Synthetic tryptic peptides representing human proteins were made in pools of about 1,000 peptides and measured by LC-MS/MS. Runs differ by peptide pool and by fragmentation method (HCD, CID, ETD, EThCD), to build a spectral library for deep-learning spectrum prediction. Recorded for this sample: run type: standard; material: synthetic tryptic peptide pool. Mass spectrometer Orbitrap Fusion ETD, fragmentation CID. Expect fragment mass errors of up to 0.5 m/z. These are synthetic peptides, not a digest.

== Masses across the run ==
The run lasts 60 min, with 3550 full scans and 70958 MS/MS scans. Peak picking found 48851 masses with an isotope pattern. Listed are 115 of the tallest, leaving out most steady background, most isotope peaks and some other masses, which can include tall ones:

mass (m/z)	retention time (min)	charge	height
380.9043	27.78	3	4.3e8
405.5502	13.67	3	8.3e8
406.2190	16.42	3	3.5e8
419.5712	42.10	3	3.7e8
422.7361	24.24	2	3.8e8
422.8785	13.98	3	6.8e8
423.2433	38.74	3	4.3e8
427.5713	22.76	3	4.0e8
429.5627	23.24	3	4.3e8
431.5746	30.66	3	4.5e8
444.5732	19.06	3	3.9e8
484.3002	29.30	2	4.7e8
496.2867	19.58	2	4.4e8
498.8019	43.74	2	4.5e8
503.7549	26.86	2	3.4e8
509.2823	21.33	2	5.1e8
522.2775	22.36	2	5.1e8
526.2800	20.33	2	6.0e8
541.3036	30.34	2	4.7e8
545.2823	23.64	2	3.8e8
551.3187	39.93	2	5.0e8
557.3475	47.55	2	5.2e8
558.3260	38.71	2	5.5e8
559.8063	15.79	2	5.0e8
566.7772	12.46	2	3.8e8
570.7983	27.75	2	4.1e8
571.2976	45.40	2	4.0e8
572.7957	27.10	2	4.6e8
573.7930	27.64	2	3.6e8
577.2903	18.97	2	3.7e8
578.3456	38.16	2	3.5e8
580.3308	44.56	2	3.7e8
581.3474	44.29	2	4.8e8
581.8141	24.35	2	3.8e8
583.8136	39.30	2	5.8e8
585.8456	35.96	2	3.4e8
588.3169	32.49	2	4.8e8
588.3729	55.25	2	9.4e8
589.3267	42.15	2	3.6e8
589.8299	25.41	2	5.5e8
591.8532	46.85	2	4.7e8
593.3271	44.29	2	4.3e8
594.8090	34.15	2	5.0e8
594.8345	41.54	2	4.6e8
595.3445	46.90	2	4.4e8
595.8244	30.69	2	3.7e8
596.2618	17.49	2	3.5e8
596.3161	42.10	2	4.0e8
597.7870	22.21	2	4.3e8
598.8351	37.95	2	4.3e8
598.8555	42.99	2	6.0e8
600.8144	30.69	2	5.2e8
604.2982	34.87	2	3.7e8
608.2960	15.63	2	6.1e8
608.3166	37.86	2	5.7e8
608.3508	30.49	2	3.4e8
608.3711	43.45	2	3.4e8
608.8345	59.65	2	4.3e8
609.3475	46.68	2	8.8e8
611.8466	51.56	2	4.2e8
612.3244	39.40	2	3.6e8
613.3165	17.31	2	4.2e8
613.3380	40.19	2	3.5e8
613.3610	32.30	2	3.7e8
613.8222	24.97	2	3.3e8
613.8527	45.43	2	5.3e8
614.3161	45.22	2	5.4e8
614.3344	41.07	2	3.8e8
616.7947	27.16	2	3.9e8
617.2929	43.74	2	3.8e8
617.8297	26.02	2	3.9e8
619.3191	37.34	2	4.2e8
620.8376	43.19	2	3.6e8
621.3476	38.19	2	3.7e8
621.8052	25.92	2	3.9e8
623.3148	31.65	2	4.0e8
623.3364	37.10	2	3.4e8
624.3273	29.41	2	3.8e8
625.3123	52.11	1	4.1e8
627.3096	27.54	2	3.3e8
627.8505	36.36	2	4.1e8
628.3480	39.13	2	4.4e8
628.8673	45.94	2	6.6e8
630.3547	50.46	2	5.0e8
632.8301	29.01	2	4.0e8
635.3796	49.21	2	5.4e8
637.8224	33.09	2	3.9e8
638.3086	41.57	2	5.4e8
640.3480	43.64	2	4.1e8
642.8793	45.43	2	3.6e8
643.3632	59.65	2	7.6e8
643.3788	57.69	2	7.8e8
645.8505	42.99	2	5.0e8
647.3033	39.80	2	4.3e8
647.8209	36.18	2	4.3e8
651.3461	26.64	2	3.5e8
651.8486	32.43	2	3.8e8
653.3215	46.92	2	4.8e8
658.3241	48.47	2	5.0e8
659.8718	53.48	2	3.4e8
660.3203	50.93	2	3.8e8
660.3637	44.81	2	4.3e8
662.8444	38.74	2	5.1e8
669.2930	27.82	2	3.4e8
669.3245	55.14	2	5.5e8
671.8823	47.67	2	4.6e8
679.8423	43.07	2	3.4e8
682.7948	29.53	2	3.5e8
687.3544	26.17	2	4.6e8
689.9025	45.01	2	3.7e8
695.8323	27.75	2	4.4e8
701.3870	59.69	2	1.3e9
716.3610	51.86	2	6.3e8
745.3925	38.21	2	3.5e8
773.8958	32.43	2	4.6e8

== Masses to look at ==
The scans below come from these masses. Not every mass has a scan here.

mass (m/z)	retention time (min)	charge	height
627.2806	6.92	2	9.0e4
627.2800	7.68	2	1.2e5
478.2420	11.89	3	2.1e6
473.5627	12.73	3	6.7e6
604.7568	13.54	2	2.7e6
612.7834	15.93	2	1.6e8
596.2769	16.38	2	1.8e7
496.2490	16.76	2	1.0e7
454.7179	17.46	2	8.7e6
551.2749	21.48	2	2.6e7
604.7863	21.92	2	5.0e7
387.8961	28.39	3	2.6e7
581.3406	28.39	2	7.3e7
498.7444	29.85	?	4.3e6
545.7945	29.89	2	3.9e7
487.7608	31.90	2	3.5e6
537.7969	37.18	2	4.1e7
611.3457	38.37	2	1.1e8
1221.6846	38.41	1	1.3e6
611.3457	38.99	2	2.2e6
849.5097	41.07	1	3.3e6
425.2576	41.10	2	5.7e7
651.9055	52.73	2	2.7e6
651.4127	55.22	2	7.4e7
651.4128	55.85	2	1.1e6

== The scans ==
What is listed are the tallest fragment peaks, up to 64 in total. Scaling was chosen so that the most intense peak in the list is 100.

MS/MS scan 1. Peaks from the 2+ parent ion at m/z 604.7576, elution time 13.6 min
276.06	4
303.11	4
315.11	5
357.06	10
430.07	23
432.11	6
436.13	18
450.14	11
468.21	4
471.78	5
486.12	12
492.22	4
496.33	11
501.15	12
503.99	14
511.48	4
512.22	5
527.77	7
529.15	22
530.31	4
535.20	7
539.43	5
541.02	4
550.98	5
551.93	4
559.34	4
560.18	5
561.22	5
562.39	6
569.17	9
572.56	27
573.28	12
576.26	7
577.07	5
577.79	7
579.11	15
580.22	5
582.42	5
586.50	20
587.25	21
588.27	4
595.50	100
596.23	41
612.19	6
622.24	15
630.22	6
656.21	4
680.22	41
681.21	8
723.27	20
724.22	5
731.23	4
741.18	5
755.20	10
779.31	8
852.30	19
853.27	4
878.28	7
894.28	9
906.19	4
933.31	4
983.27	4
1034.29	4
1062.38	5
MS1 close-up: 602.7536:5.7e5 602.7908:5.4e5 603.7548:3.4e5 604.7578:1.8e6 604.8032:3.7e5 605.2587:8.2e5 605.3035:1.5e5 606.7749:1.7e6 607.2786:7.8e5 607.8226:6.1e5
Assignment: none found

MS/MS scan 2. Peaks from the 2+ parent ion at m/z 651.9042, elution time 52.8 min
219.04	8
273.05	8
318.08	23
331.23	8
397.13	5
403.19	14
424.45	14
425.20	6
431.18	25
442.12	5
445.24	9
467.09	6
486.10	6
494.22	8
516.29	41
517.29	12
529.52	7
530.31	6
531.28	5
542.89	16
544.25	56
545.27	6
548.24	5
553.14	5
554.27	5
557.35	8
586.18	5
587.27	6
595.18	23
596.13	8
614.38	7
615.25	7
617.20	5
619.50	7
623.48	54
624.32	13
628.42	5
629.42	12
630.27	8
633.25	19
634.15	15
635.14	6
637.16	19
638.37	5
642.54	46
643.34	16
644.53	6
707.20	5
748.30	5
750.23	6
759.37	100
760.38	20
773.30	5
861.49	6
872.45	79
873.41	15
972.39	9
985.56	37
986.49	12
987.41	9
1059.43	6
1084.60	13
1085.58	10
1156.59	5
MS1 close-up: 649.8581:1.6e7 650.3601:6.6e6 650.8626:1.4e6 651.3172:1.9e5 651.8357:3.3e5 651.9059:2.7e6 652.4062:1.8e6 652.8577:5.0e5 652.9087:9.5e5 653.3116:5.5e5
Assignment: FAVLLN[Deamidated]SLILAK
Estimated probability: 0.98
Assignments:
219.04 → b2
318.08 → b3
331.23 → y3
403.19 → a4
431.18 → b4
516.29 → a5
542.89 → y10²⁺
544.25 → b5
545.27 → b5+i
557.35 → y5
642.54 → parent-H2O²⁺
759.37 → y7
760.38 → y7+i
872.45 → y8
873.41 → y8+i
972.39 → b9
985.56 → y9
986.49 → y9+i
1084.60 → y10
1085.58 → b10
1156.59 → b11

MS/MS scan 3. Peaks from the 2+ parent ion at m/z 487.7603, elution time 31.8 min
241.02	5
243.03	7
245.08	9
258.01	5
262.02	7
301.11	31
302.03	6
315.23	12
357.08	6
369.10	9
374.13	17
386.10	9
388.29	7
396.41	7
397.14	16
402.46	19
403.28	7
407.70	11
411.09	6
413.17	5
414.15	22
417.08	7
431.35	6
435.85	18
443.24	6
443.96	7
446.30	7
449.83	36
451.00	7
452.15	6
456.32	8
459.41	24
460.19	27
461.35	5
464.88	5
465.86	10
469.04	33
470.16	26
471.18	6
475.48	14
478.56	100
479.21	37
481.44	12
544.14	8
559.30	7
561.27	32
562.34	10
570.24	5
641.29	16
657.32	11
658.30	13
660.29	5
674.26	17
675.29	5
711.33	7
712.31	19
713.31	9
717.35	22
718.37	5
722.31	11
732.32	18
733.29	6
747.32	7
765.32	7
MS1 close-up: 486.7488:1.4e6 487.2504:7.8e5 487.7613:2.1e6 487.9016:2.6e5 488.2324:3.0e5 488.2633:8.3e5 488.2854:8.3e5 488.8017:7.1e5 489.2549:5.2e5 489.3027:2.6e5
Assignment: C[Carbamidomethyl]PGVFLPGK
Estimated probability: 0.99
Assignments:
258.01 → b2
301.11 → y3
386.10 → a4
407.70 → y8²⁺
414.15 → b4 or y4
478.56 → parent-H2O²⁺
561.27 → y5
562.34 → y5+i
660.29 → y6
674.26 → b6
675.29 → b6+i
717.35 → y7
718.37 → y7+i

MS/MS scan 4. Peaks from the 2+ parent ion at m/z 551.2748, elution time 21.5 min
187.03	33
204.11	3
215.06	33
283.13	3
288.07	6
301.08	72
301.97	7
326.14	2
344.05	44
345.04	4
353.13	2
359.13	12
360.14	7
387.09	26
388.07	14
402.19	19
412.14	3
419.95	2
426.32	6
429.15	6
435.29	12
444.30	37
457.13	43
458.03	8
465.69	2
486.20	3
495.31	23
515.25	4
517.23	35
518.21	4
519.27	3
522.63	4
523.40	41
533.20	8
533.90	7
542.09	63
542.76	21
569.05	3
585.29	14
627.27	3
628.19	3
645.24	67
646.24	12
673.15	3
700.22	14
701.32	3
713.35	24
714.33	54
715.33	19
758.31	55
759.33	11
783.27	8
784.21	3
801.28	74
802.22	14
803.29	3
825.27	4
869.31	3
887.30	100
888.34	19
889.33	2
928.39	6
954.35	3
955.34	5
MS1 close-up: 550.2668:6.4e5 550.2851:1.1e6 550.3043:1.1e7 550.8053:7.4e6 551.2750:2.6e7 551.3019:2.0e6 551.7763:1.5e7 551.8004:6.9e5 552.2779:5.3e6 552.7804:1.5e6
Assignment: DVEIQDTPGK
Estimated probability: 0.99
Assignments:
187.03 → a2
204.11 → y2
215.06 → b2
283.13 → y3-H2O
301.08 → y3
326.14 → b3-H2O
344.05 → b3
402.19 → y4
429.15 → a4
435.29 → y8-H2O²⁺
444.30 → y8²⁺
457.13 → b4
458.03 → b4+i
517.23 → y5
518.21 → y5+i
542.09 → parent-H2O²⁺
585.29 → b5
627.27 → y6-H2O
645.24 → y6
646.24 → y6+i
700.22 → b6
701.32 → b6+i
758.31 → y7
759.33 → y7+i
783.27 → b7-H2O
801.28 → b7
802.22 → b7+i
869.31 → y8-H2O
887.30 → y8
888.34 → y8+i
955.34 → b9

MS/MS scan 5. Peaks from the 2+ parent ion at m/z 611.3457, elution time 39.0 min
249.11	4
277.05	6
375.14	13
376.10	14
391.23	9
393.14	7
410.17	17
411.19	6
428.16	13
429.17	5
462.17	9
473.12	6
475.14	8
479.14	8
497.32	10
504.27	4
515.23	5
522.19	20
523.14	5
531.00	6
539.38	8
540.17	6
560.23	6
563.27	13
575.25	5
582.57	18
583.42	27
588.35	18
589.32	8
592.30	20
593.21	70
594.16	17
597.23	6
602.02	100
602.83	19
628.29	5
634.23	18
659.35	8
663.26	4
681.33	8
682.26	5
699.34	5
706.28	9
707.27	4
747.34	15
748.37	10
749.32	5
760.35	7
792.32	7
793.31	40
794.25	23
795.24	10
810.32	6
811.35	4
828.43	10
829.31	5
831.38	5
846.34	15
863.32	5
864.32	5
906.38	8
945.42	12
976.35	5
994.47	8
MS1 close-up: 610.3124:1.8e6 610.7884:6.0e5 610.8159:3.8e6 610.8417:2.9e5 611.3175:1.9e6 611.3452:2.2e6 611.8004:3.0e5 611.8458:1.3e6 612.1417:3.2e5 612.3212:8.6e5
Assignment: YLVVLATAESR
Estimated probability: 0.99
Assignments:
249.11 → a2
277.05 → b2
376.10 → b3
391.23 → y3
462.17 → y4
475.14 → b4
563.27 → y5
588.35 → b5
589.32 → b5+i
602.02 → parent-H2O²⁺
634.23 → y6
659.35 → b6
747.34 → y7
760.35 → b7
828.43 → y8-H2O
831.38 → b8
846.34 → y8
945.42 → y9

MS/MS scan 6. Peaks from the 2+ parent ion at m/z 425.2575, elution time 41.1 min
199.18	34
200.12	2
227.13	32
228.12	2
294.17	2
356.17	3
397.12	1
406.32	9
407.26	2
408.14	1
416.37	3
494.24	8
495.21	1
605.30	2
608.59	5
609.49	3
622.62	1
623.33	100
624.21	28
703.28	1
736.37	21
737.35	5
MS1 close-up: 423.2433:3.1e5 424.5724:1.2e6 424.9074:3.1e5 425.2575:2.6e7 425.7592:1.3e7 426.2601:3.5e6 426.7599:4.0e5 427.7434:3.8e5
Assignment: ILESLFK
Estimated probability: 0.99
Assignments:
199.18 → a2
227.13 → b2
294.17 → y2
356.17 → b3
407.26 → y3
416.37 → parent-H2O²⁺
494.24 → y4
495.21 → y4+i
605.30 → y5-H2O
623.33 → y5
624.21 → y5+i
703.28 → b6
736.37 → y6
737.35 → y6+i

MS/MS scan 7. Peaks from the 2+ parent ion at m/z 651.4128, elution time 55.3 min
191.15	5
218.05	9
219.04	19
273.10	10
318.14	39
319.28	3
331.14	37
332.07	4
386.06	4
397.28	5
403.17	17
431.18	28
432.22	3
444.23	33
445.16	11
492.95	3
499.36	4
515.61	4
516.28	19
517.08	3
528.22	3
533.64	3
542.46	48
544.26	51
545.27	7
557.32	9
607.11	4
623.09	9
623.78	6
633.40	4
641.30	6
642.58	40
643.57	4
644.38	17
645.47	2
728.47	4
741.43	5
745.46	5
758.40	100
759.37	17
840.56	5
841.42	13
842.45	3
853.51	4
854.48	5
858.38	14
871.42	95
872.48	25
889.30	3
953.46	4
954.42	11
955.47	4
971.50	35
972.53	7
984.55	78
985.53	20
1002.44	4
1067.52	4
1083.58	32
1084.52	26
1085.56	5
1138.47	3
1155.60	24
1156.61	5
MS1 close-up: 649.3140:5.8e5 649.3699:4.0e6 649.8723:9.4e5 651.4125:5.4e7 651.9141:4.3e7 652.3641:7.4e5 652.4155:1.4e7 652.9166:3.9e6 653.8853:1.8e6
Against scan 2, the neutral mass is about 0.98 Da lighter. Shared peaks include scan 2's b2, b3, b4, b5, y3, y5 and y10²⁺.
Assignment: FAVLLNSLILAK
Estimated probability: 0.99
Assignments:
191.15 → a2
218.05 → y2
219.04 → b2
318.14 → b3
331.14 → y3
403.17 → a4
431.18 → b4
432.22 → b4+i
444.23 → y4
445.16 → y4+i
516.28 → a5
542.46 → y10²⁺
544.26 → b5
545.27 → b5+i
557.32 → y5
641.30 → b6-NH3
642.58 → parent-H2O²⁺
644.38 → y6
645.47 → y6+i
741.43 → y7-NH3
745.46 → b7
758.40 → y7
759.37 → y7+i
841.42 → b8-NH3
842.45 → b8-NH3+i
853.51 → y8-H2O
854.48 → y8-NH3
858.38 → b8
871.42 → y8
872.48 → y8+i
953.46 → b9-H2O
954.42 → b9-NH3
955.47 → b9-NH3+i
971.50 → b9
972.53 → b9+i
984.55 → y9
985.53 → y9+i
1067.52 → b10-NH3
1083.58 → y10
1155.60 → b11
1156.61 → b11+i

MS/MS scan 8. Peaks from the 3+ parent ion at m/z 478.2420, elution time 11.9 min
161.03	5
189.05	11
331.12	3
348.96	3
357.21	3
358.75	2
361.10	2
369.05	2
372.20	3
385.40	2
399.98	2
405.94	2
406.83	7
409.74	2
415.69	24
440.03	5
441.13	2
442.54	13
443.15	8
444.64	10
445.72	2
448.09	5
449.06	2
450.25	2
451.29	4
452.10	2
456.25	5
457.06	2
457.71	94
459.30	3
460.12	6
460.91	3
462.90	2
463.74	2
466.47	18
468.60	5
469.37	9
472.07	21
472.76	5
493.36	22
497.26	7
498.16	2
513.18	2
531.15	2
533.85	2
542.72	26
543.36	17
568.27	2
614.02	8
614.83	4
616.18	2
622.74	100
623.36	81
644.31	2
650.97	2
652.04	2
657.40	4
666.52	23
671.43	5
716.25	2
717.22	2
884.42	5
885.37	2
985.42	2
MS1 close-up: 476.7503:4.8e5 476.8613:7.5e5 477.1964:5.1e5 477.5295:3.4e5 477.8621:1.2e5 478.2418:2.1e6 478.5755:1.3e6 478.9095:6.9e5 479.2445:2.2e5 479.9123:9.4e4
Assignment: TSC[Carbamidomethyl]VTPASEQPKK
Estimated probability: 0.99
Assignments:
161.03 → a2
189.05 → b2
331.12 → b3-H2O
358.75 → y6²⁺
372.20 → y3
415.69 → y11³⁺
442.54 → y8²⁺
444.64 → y12³⁺
448.09 → b4
493.36 → y9²⁺
542.72 → y10²⁺
622.74 → y11²⁺
666.52 → y12²⁺
716.25 → y6
884.42 → y8
885.37 → y8+i
985.42 → y9

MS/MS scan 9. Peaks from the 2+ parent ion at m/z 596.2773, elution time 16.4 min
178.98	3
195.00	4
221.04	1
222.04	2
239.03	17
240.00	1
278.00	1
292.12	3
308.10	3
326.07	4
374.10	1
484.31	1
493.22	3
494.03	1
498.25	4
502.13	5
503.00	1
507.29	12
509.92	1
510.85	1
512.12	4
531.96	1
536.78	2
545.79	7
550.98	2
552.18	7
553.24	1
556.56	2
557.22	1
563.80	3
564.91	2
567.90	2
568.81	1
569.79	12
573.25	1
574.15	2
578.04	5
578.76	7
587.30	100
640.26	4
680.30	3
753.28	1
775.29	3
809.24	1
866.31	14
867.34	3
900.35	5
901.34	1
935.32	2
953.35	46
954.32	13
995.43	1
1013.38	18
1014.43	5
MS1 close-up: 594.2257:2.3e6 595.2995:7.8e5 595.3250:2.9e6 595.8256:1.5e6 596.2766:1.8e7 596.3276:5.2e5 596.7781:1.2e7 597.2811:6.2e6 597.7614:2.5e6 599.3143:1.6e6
Assignment: THSGEKPYIC[Carbamidomethyl]
Estimated probability: 0.99
Assignments:
178.98 → y1
222.04 → b2-NH3
239.03 → b2
292.12 → y2
308.10 → b3-H2O
326.07 → b3
507.29 → b9²⁺
512.12 → b5
545.79 → y9²⁺
552.18 → y4
553.24 → y4+i
587.30 → parent-H2O²⁺
640.26 → b6
680.30 → y5
866.31 → y7
867.34 → y7+i
900.35 → b8
901.34 → b8+i
935.32 → y8-H2O
953.35 → y8
954.32 → y8+i
995.43 → b9-H2O
1013.38 → b9
1014.43 → b9+i

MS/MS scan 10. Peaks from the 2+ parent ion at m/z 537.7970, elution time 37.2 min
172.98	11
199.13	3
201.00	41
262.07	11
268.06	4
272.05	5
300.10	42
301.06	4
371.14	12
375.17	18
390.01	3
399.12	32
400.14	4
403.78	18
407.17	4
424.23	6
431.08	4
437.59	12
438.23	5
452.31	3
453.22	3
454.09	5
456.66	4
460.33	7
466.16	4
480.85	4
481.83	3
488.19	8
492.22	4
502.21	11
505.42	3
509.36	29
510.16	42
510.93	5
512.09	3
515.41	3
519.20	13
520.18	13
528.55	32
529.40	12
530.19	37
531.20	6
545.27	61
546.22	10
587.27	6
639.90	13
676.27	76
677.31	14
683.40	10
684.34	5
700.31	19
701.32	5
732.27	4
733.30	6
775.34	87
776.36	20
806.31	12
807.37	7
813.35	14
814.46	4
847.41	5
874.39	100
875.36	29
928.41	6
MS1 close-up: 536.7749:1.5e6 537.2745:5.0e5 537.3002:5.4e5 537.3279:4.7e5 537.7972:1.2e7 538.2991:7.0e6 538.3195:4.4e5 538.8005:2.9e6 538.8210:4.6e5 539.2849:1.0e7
Assignment: AEVVMGIIDK
Estimated probability: 0.99
Assignments:
172.98 → a2
201.00 → b2
262.07 → y2
272.05 → a3
300.10 → b3
371.14 → a4
375.17 → y3
399.12 → b4
400.14 → b4+i
437.59 → y8²⁺
488.19 → y4
502.21 → y9²⁺ or a5
528.55 → parent-H2O²⁺
530.19 → b5
531.20 → b5+i
545.27 → y5
546.22 → y5+i
587.27 → b6
676.27 → y6
677.31 → y6+i
700.31 → b7
701.32 → b7+i
775.34 → y7
776.36 → y7+i
813.35 → b8
814.46 → b8+i
874.39 → y8
875.36 → y8+i
928.41 → b9

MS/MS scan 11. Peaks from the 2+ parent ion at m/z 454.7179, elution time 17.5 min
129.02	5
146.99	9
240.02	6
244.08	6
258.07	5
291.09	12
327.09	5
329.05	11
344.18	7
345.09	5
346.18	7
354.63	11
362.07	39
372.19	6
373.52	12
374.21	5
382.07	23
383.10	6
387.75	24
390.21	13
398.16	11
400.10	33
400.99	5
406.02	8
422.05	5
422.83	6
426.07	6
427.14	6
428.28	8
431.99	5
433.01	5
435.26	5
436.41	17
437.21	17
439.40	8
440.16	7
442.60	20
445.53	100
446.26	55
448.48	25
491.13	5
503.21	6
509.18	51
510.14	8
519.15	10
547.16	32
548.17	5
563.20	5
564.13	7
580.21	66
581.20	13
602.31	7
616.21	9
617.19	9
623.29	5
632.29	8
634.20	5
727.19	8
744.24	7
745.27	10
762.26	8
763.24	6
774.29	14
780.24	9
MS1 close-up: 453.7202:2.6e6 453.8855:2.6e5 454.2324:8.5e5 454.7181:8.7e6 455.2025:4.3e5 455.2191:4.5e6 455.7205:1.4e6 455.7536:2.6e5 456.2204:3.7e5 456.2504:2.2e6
Assignment: C[Pyro-carbamidomethyl]GKAFSQK
Estimated probability: 0.75
Assignments:
129.02 → y1-H2O
146.99 → y1
258.07 → y2-NH3
291.09 → y5²⁺
329.05 → b3
344.18 → y3-H2O
354.63 → y6²⁺
362.07 → y3
382.07 → b4-H2O
400.10 → b4
400.99 → b4+i
445.53 → parent-H2O²⁺
491.13 → y4-H2O
509.18 → y4
510.14 → y4+i
519.15 → a5
547.16 → b5
548.17 → b5+i
563.20 → y5-NH3
580.21 → y5
581.20 → y5+i
616.21 → b6-H2O
617.19 → b6-NH3
634.20 → b6
744.24 → b7-H2O
745.27 → b7-NH3
762.26 → b7

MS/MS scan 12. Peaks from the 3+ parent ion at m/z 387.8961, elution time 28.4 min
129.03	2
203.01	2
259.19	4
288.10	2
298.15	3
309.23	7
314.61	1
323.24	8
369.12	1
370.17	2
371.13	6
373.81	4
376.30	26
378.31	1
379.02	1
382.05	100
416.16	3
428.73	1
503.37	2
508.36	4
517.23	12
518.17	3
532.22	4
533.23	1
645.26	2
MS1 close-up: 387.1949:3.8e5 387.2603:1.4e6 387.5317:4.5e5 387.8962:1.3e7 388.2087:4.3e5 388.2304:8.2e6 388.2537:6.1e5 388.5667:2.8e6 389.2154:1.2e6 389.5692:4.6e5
Assignment: KAFQGLTQLR
Estimated probability: 0.75
Assignments:
259.19 → y4²⁺
323.24 → b6²⁺
373.81 → b7²⁺
382.05 → parent-H2O³⁺
416.16 → y3
508.36 → y9-H2O²⁺
517.23 → y4
518.17 → y4+i
532.22 → b5
533.23 → b5+i
645.26 → b6

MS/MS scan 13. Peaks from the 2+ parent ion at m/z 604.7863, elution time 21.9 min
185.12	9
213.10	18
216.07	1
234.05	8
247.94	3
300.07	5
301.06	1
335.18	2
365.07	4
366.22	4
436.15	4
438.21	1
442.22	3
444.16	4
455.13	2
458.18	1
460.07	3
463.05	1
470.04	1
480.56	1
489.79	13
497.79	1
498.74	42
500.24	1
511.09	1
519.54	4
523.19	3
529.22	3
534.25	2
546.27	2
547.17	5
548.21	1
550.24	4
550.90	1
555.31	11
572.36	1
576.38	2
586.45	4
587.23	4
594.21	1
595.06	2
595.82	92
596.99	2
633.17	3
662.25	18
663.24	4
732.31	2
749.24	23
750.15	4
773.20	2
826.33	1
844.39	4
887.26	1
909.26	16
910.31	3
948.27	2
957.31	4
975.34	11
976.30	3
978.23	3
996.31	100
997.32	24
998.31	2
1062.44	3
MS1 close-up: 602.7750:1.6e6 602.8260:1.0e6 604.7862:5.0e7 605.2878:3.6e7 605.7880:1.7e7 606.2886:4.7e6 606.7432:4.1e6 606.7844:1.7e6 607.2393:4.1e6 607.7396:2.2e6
Assignment: VLSC[Carbamidomethyl]SPEAMSK
Estimated probability: 0.99
Assignments:
185.12 → a2
213.10 → b2
234.05 → y2
300.07 → b3
365.07 → y3
436.15 → y4
442.22 → b4-H2O
460.07 → b4
489.79 → y9-H2O²⁺
498.74 → y9²⁺
529.22 → b5-H2O
555.31 → y10²⁺
595.82 → parent-H2O²⁺
662.25 → y6
663.24 → y6+i
749.24 → y7
750.15 → y7+i
773.20 → b7
844.39 → b8
909.26 → y8
910.31 → y8+i
957.31 → b9-H2O
975.34 → b9
976.30 → b9+i
978.23 → y9-H2O
996.31 → y9
997.32 → y9+i
1062.44 → b10

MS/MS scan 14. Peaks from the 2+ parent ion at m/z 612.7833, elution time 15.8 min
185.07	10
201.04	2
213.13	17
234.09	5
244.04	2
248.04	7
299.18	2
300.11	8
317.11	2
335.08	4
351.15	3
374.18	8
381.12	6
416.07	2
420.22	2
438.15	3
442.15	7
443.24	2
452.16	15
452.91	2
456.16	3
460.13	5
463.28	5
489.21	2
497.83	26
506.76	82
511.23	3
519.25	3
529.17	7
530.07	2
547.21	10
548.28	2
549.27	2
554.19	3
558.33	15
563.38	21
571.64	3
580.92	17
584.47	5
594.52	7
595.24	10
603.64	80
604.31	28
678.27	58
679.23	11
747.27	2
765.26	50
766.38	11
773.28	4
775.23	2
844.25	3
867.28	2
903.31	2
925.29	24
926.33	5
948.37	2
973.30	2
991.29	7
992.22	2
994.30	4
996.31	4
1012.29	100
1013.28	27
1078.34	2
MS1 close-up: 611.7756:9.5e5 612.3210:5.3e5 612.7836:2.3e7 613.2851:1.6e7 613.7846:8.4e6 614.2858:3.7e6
Compared with scan 13, the neutral mass is about 15.99 Da heavier. Shared peaks include that scan's b2, b3, b4, b7, b8 and y2. Shifted by that mass: scan 13's b9 to 991.29, b10 to 1078.34, y3 to 381.12, y4 to 452.16, y6 to 678.27.
Assignment: VLSC[Carbamidomethyl]SPEAM[Oxidation]SK
Estimated probability: 0.99
Assignments:
185.07 → a2
213.13 → b2
234.09 → y2
300.11 → b3
374.18 → y7-H2O²⁺
381.12 → y3
442.15 → b4-H2O
443.24 → b4-H2O+i
452.16 → y4
460.13 → b4
463.28 → y8²⁺
497.83 → y9-H2O²⁺
506.76 → y9²⁺
529.17 → b5-H2O
530.07 → b5-H2O+i
547.21 → b5
548.28 → b5+i
563.38 → y10²⁺
603.64 → parent-H2O²⁺
678.27 → y6
679.23 → y6+i
747.27 → y7-H2O
765.26 → y7
766.38 → y7+i
773.28 → b7
844.25 → b8
925.29 → y8
926.33 → y8+i
973.30 → b9-H2O
991.29 → b9
992.22 → b9+i
994.30 → y9-H2O
1012.29 → y9
1013.28 → y9+i
1078.34 → b10

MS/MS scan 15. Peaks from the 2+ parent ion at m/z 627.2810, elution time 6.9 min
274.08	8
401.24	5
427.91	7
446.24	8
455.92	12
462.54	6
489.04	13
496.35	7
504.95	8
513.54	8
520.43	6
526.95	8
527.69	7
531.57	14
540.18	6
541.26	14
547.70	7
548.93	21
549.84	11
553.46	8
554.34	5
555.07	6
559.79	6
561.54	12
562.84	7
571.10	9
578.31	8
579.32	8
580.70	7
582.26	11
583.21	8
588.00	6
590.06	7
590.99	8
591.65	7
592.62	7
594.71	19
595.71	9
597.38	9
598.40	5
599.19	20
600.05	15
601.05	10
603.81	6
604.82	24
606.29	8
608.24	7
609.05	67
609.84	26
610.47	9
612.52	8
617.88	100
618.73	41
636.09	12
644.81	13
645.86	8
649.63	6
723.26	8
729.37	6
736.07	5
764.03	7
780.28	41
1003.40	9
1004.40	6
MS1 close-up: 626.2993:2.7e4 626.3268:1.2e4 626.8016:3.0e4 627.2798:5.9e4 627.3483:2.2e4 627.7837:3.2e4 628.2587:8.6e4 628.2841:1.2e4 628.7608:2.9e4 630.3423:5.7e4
Assignment: EASWGSFNAER
Estimated probability: 0.99
Assignments:
455.92 → b4-H2O
489.04 → y4
562.84 → y10²⁺
617.88 → parent-H2O²⁺
636.09 → y5
723.26 → y6
780.28 → y7

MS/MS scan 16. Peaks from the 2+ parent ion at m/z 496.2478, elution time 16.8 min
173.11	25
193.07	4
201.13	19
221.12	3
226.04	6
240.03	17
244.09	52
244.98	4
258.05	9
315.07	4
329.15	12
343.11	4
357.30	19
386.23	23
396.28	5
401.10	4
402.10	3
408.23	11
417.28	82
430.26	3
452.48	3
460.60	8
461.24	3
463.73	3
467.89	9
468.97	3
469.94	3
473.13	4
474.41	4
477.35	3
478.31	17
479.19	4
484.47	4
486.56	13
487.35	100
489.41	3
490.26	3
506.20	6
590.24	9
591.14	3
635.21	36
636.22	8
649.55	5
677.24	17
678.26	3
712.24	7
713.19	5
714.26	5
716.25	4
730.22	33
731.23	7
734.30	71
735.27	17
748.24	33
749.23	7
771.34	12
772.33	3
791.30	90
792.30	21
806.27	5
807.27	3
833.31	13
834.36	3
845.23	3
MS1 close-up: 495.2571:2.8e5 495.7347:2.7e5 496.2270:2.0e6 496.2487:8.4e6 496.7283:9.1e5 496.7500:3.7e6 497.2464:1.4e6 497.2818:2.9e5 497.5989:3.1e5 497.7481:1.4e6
Assignment: ASVGSC[Carbamidomethyl]SVPK
Estimated probability: 0.99
Assignments:
226.04 → y2-H2O
240.03 → b3-H2O
244.09 → y2
258.05 → b3
315.07 → b4
343.11 → y3
408.23 → y8-H2O²⁺
417.28 → y8²⁺
430.26 → y4
460.60 → y9²⁺
487.35 → parent-H2O²⁺
590.24 → y5
591.14 → y5+i
677.24 → y6
678.26 → y6+i
716.25 → y7-H2O
730.22 → b8-H2O
731.23 → b8-H2O+i
734.30 → y7
735.27 → y7+i
748.24 → b8
749.23 → b8+i
833.31 → y8
834.36 → y8+i
845.23 → b9

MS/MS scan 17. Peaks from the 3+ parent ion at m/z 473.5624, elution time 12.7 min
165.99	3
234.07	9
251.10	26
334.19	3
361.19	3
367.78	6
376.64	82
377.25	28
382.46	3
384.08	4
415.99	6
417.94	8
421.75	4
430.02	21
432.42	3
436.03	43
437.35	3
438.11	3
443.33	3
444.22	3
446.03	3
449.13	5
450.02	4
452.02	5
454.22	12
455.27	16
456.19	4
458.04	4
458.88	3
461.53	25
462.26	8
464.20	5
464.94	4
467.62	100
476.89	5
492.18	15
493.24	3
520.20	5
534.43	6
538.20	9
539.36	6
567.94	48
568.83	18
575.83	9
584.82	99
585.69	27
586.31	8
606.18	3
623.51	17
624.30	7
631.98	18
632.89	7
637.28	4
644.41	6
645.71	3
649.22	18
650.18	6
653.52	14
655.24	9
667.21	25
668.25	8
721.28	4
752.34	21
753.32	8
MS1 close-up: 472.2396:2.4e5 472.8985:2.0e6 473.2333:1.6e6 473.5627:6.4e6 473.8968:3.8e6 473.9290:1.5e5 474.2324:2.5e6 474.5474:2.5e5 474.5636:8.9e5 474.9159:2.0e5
Assignment: IHTDAEPYGC[Carbamidomethyl]KK
Estimated probability: 0.99
Assignments:
234.07 → b4²⁺ or b2-NH3
251.10 → b2
376.64 → y6²⁺
436.03 → y11³⁺
449.13 → b4-H2O
455.27 → b8-H2O²⁺
464.20 → b8²⁺
467.62 → parent-H2O³⁺
492.18 → y4
493.24 → y4+i
520.20 → b5-H2O
538.20 → b5
575.83 → y10-H2O²⁺
584.82 → y10²⁺
649.22 → b6-H2O
650.18 → b6-H2O+i
653.52 → y11²⁺
655.24 → y5
667.21 → b6
668.25 → b6+i
752.34 → y6
753.32 → y6+i

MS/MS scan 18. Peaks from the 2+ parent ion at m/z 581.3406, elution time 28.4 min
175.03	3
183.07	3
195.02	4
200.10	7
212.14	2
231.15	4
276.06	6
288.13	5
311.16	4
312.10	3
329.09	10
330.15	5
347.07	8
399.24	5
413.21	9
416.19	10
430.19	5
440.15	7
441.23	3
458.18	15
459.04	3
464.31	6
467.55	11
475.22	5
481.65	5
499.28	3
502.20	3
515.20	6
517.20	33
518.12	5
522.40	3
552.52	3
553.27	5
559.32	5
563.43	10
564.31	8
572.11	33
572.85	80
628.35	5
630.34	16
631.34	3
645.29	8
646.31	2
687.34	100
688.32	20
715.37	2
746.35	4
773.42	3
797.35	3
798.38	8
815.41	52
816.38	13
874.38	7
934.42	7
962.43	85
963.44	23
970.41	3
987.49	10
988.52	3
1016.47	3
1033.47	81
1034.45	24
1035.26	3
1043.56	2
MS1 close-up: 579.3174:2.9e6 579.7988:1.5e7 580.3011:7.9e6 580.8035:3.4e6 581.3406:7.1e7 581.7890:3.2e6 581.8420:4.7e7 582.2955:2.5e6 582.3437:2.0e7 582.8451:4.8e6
Assignment: KAFQGLTQLR
Estimated probability: 0.99
Assignments:
175.03 → y1
183.07 → b2-NH3
200.10 → b2
288.13 → y2
329.09 → b3-H2O
347.07 → b3
416.19 → y3
458.18 → b4-NH3
459.04 → b4-NH3+i
475.22 → b4
499.28 → y4-H2O
515.20 → b5-NH3
517.20 → y4
518.12 → y4+i
572.11 → parent-H2O²⁺
628.35 → b6-NH3
630.34 → y5
631.34 → y5+i
645.29 → b6
646.31 → b6+i
687.34 → y6
688.32 → y6+i
746.35 → b7
797.35 → y7-H2O
798.38 → y7-NH3
815.41 → y7
816.38 → y7+i
874.38 → b8
962.43 → y8
963.44 → y8+i
970.41 → b9-NH3
987.49 → b9
988.52 → b9+i
1016.47 → y9-NH3
1033.47 → y9
1034.45 → y9+i

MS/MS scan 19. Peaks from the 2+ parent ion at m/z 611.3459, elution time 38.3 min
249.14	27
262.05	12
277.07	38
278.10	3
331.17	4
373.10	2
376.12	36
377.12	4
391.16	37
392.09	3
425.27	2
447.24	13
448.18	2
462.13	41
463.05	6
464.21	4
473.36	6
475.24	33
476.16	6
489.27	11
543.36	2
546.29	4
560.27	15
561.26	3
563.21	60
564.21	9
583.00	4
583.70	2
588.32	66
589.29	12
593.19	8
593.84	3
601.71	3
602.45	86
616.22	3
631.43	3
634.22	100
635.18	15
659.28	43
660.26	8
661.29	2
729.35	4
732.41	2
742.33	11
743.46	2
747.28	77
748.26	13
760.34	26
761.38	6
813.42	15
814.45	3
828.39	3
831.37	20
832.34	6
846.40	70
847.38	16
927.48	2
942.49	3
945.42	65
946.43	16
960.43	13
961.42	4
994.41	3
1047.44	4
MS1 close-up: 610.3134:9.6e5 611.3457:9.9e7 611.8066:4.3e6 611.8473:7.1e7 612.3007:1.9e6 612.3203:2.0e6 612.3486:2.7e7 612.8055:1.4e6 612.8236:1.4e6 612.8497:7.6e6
The same precursor as scan 5. Recurring here: scan 5's b8, y3, y4, y5, y6, y7, y8 and y9.
Assignment: YLVVLATAESR
Estimated probability: 0.99
Assignments:
249.14 → a2
262.05 → y2
277.07 → b2
373.10 → y3-H2O
376.12 → b3
377.12 → b3+i
391.16 → y3
392.09 → y3+i
447.24 → a4
462.13 → y4
463.05 → y4+i
473.36 → y9²⁺
475.24 → b4
476.16 → b4+i
560.27 → a5
563.21 → y5
564.21 → y5+i
588.32 → b5
589.29 → b5+i
602.45 → parent-H2O²⁺
616.22 → y6-H2O
634.22 → y6
635.18 → y6+i
659.28 → b6
660.26 → b6+i
729.35 → y7-H2O
732.41 → a7
742.33 → b7-H2O
743.46 → b7-H2O+i
747.28 → y7
748.26 → y7+i
760.34 → b7
761.38 → b7+i
813.42 → b8-H2O
814.45 → b8-H2O+i
828.39 → y8-H2O
831.37 → b8
832.34 → b8+i
846.40 → y8
847.38 → y8+i
927.48 → y9-H2O
942.49 → b9-H2O
945.42 → y9
946.43 → y9+i
960.43 → b9
961.42 → b9+i
1047.44 → b10

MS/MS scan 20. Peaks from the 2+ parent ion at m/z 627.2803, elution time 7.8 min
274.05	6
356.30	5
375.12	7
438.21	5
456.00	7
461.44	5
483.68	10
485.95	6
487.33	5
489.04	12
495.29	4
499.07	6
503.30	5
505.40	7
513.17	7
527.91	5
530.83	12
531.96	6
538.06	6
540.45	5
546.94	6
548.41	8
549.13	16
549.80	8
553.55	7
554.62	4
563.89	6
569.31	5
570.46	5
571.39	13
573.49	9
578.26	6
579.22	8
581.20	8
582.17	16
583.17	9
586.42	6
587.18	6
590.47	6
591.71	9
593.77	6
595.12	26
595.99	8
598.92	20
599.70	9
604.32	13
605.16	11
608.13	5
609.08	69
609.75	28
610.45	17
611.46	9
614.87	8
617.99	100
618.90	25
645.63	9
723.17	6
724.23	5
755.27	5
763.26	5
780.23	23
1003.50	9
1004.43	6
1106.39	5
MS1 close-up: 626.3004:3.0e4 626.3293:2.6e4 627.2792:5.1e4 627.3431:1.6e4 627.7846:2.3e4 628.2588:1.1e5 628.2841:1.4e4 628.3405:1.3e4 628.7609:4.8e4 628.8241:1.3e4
Same precursor as scan 15. Recurring here: that scan's y4, y6 and y7.
Assignment: EASWGSFNAER
Estimated probability: 0.98
Assignments:
375.12 → y3
456.00 → b4-H2O
483.68 → y8²⁺
489.04 → y4
513.17 → b5-H2O
530.83 → b5
531.96 → b5+i
723.17 → y6
780.23 → y7
1106.39 → y10-H2O

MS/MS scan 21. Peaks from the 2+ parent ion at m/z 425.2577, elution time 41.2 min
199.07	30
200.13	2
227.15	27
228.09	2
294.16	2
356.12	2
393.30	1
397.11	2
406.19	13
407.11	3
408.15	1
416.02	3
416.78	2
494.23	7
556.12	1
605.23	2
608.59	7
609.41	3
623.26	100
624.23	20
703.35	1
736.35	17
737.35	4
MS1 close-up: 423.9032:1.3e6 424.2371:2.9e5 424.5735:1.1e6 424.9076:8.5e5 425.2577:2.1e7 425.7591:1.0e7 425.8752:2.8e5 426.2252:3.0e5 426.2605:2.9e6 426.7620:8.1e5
The same precursor as scan 6 and at about the same time. Recurring here: that scan's b2, b3, b6, y2, y4, y5 and y6.
Assignment: ILESLFK
Estimated probability: 0.99
Assignments:
199.07 → a2
227.15 → b2
294.16 → y2
356.12 → b3
494.23 → y4
605.23 → y5-H2O
623.26 → y5
624.23 → y5+i
703.35 → b6
736.35 → y6
737.35 → y6+i

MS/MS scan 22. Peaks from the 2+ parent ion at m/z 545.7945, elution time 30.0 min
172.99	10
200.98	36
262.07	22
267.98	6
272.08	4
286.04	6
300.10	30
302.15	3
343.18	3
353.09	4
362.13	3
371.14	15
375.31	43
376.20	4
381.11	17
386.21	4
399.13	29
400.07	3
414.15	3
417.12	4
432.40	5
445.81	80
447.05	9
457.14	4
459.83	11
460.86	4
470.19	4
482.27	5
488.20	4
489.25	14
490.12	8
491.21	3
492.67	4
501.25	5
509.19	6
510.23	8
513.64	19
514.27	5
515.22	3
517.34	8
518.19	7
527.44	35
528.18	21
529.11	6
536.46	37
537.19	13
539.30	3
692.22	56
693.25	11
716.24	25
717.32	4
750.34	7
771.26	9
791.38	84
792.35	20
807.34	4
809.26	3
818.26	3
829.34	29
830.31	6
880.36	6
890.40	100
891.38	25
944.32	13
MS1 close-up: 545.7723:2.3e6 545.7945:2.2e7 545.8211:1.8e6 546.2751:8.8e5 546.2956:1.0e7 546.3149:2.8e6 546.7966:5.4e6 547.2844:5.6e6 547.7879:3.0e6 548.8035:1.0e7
Compared with scan 10, this peptide measures about 15.99 Da heavier. Recurring here: that scan's b2, b3, b4, y2, y3 and y4. Moved by the same mass: scan 10's b7 to 716.24, b8 to 829.34, b9 to 944.32, y6 to 692.22, y7 to 791.38.
Assignment: AEVVM[Oxidation]GIIDK
Estimated probability: 0.99
Assignments:
172.99 → a2
200.98 → b2
262.07 → y2
272.08 → a3
300.10 → b3
371.14 → a4
375.31 → y3
376.20 → y3+i
381.11 → b4-H2O
399.13 → b4
400.07 → b4+i
445.81 → y8²⁺
470.19 → y4-H2O
488.20 → y4
510.23 → y9²⁺
528.18 → b5-H2O or y5-NH3
536.46 → parent-H2O²⁺
692.22 → y6
693.25 → y6+i
716.24 → b7
717.32 → b7+i
791.38 → y7
792.35 → y7+i
829.34 → b8
830.31 → b8+i
890.40 → y8
891.38 → y8+i
944.32 → b9

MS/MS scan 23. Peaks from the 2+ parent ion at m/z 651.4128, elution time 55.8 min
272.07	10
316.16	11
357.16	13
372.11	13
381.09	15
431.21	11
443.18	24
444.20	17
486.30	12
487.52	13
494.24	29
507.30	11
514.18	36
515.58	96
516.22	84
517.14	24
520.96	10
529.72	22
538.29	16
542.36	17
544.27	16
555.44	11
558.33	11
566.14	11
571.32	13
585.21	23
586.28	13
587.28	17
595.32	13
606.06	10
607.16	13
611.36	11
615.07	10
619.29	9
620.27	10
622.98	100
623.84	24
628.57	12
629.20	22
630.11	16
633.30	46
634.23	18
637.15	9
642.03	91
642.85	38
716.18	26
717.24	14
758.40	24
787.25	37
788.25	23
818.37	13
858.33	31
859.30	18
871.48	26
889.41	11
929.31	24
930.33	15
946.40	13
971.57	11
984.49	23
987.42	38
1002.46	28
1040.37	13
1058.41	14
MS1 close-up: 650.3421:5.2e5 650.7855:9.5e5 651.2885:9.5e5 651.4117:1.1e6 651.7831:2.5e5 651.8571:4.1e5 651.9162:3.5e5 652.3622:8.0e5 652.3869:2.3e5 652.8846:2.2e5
The same precursor as scan 7. Recurring here: that scan's b4, b5, b8, b9, y7, y8, y9 and y10²⁺.
Assignment: FAVLLNSLILAK
Estimated probability: 0.99
Assignments:
431.21 → b4
516.22 → a5
542.36 → y10²⁺
544.27 → b5
642.03 → parent-H2O²⁺
758.40 → y7
858.33 → b8
859.30 → b8+i
871.48 → y8
971.57 → b9
984.49 → y9

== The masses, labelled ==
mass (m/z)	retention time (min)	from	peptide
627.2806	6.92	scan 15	EASWGSFNAER
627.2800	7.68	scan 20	EASWGSFNAER
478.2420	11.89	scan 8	TSC[Carbamidomethyl]VTPASEQPKK
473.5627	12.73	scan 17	IHTDAEPYGC[Carbamidomethyl]KK
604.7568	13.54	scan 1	unlabelled
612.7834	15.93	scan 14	VLSC[Carbamidomethyl]SPEAM[Oxidation]SK
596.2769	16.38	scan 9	THSGEKPYIC[Carbamidomethyl]
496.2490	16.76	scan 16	ASVGSC[Carbamidomethyl]SVPK
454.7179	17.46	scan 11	C[Pyro-carbamidomethyl]GKAFSQK (uncertain)
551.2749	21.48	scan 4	DVEIQDTPGK
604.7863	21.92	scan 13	VLSC[Carbamidomethyl]SPEAMSK
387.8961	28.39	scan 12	KAFQGLTQLR (uncertain)
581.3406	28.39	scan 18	KAFQGLTQLR
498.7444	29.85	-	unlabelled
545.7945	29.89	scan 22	AEVVM[Oxidation]GIIDK
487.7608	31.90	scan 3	C[Carbamidomethyl]PGVFLPGK
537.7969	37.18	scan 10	AEVVMGIIDK
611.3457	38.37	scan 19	YLVVLATAESR
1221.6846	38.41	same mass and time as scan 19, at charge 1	YLVVLATAESR
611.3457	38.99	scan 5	YLVVLATAESR
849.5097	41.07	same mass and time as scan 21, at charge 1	ILESLFK
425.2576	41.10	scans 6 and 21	ILESLFK
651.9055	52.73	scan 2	FAVLLN[Deamidated]SLILAK
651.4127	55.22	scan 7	FAVLLNSLILAK
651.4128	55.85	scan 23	FAVLLNSLILAK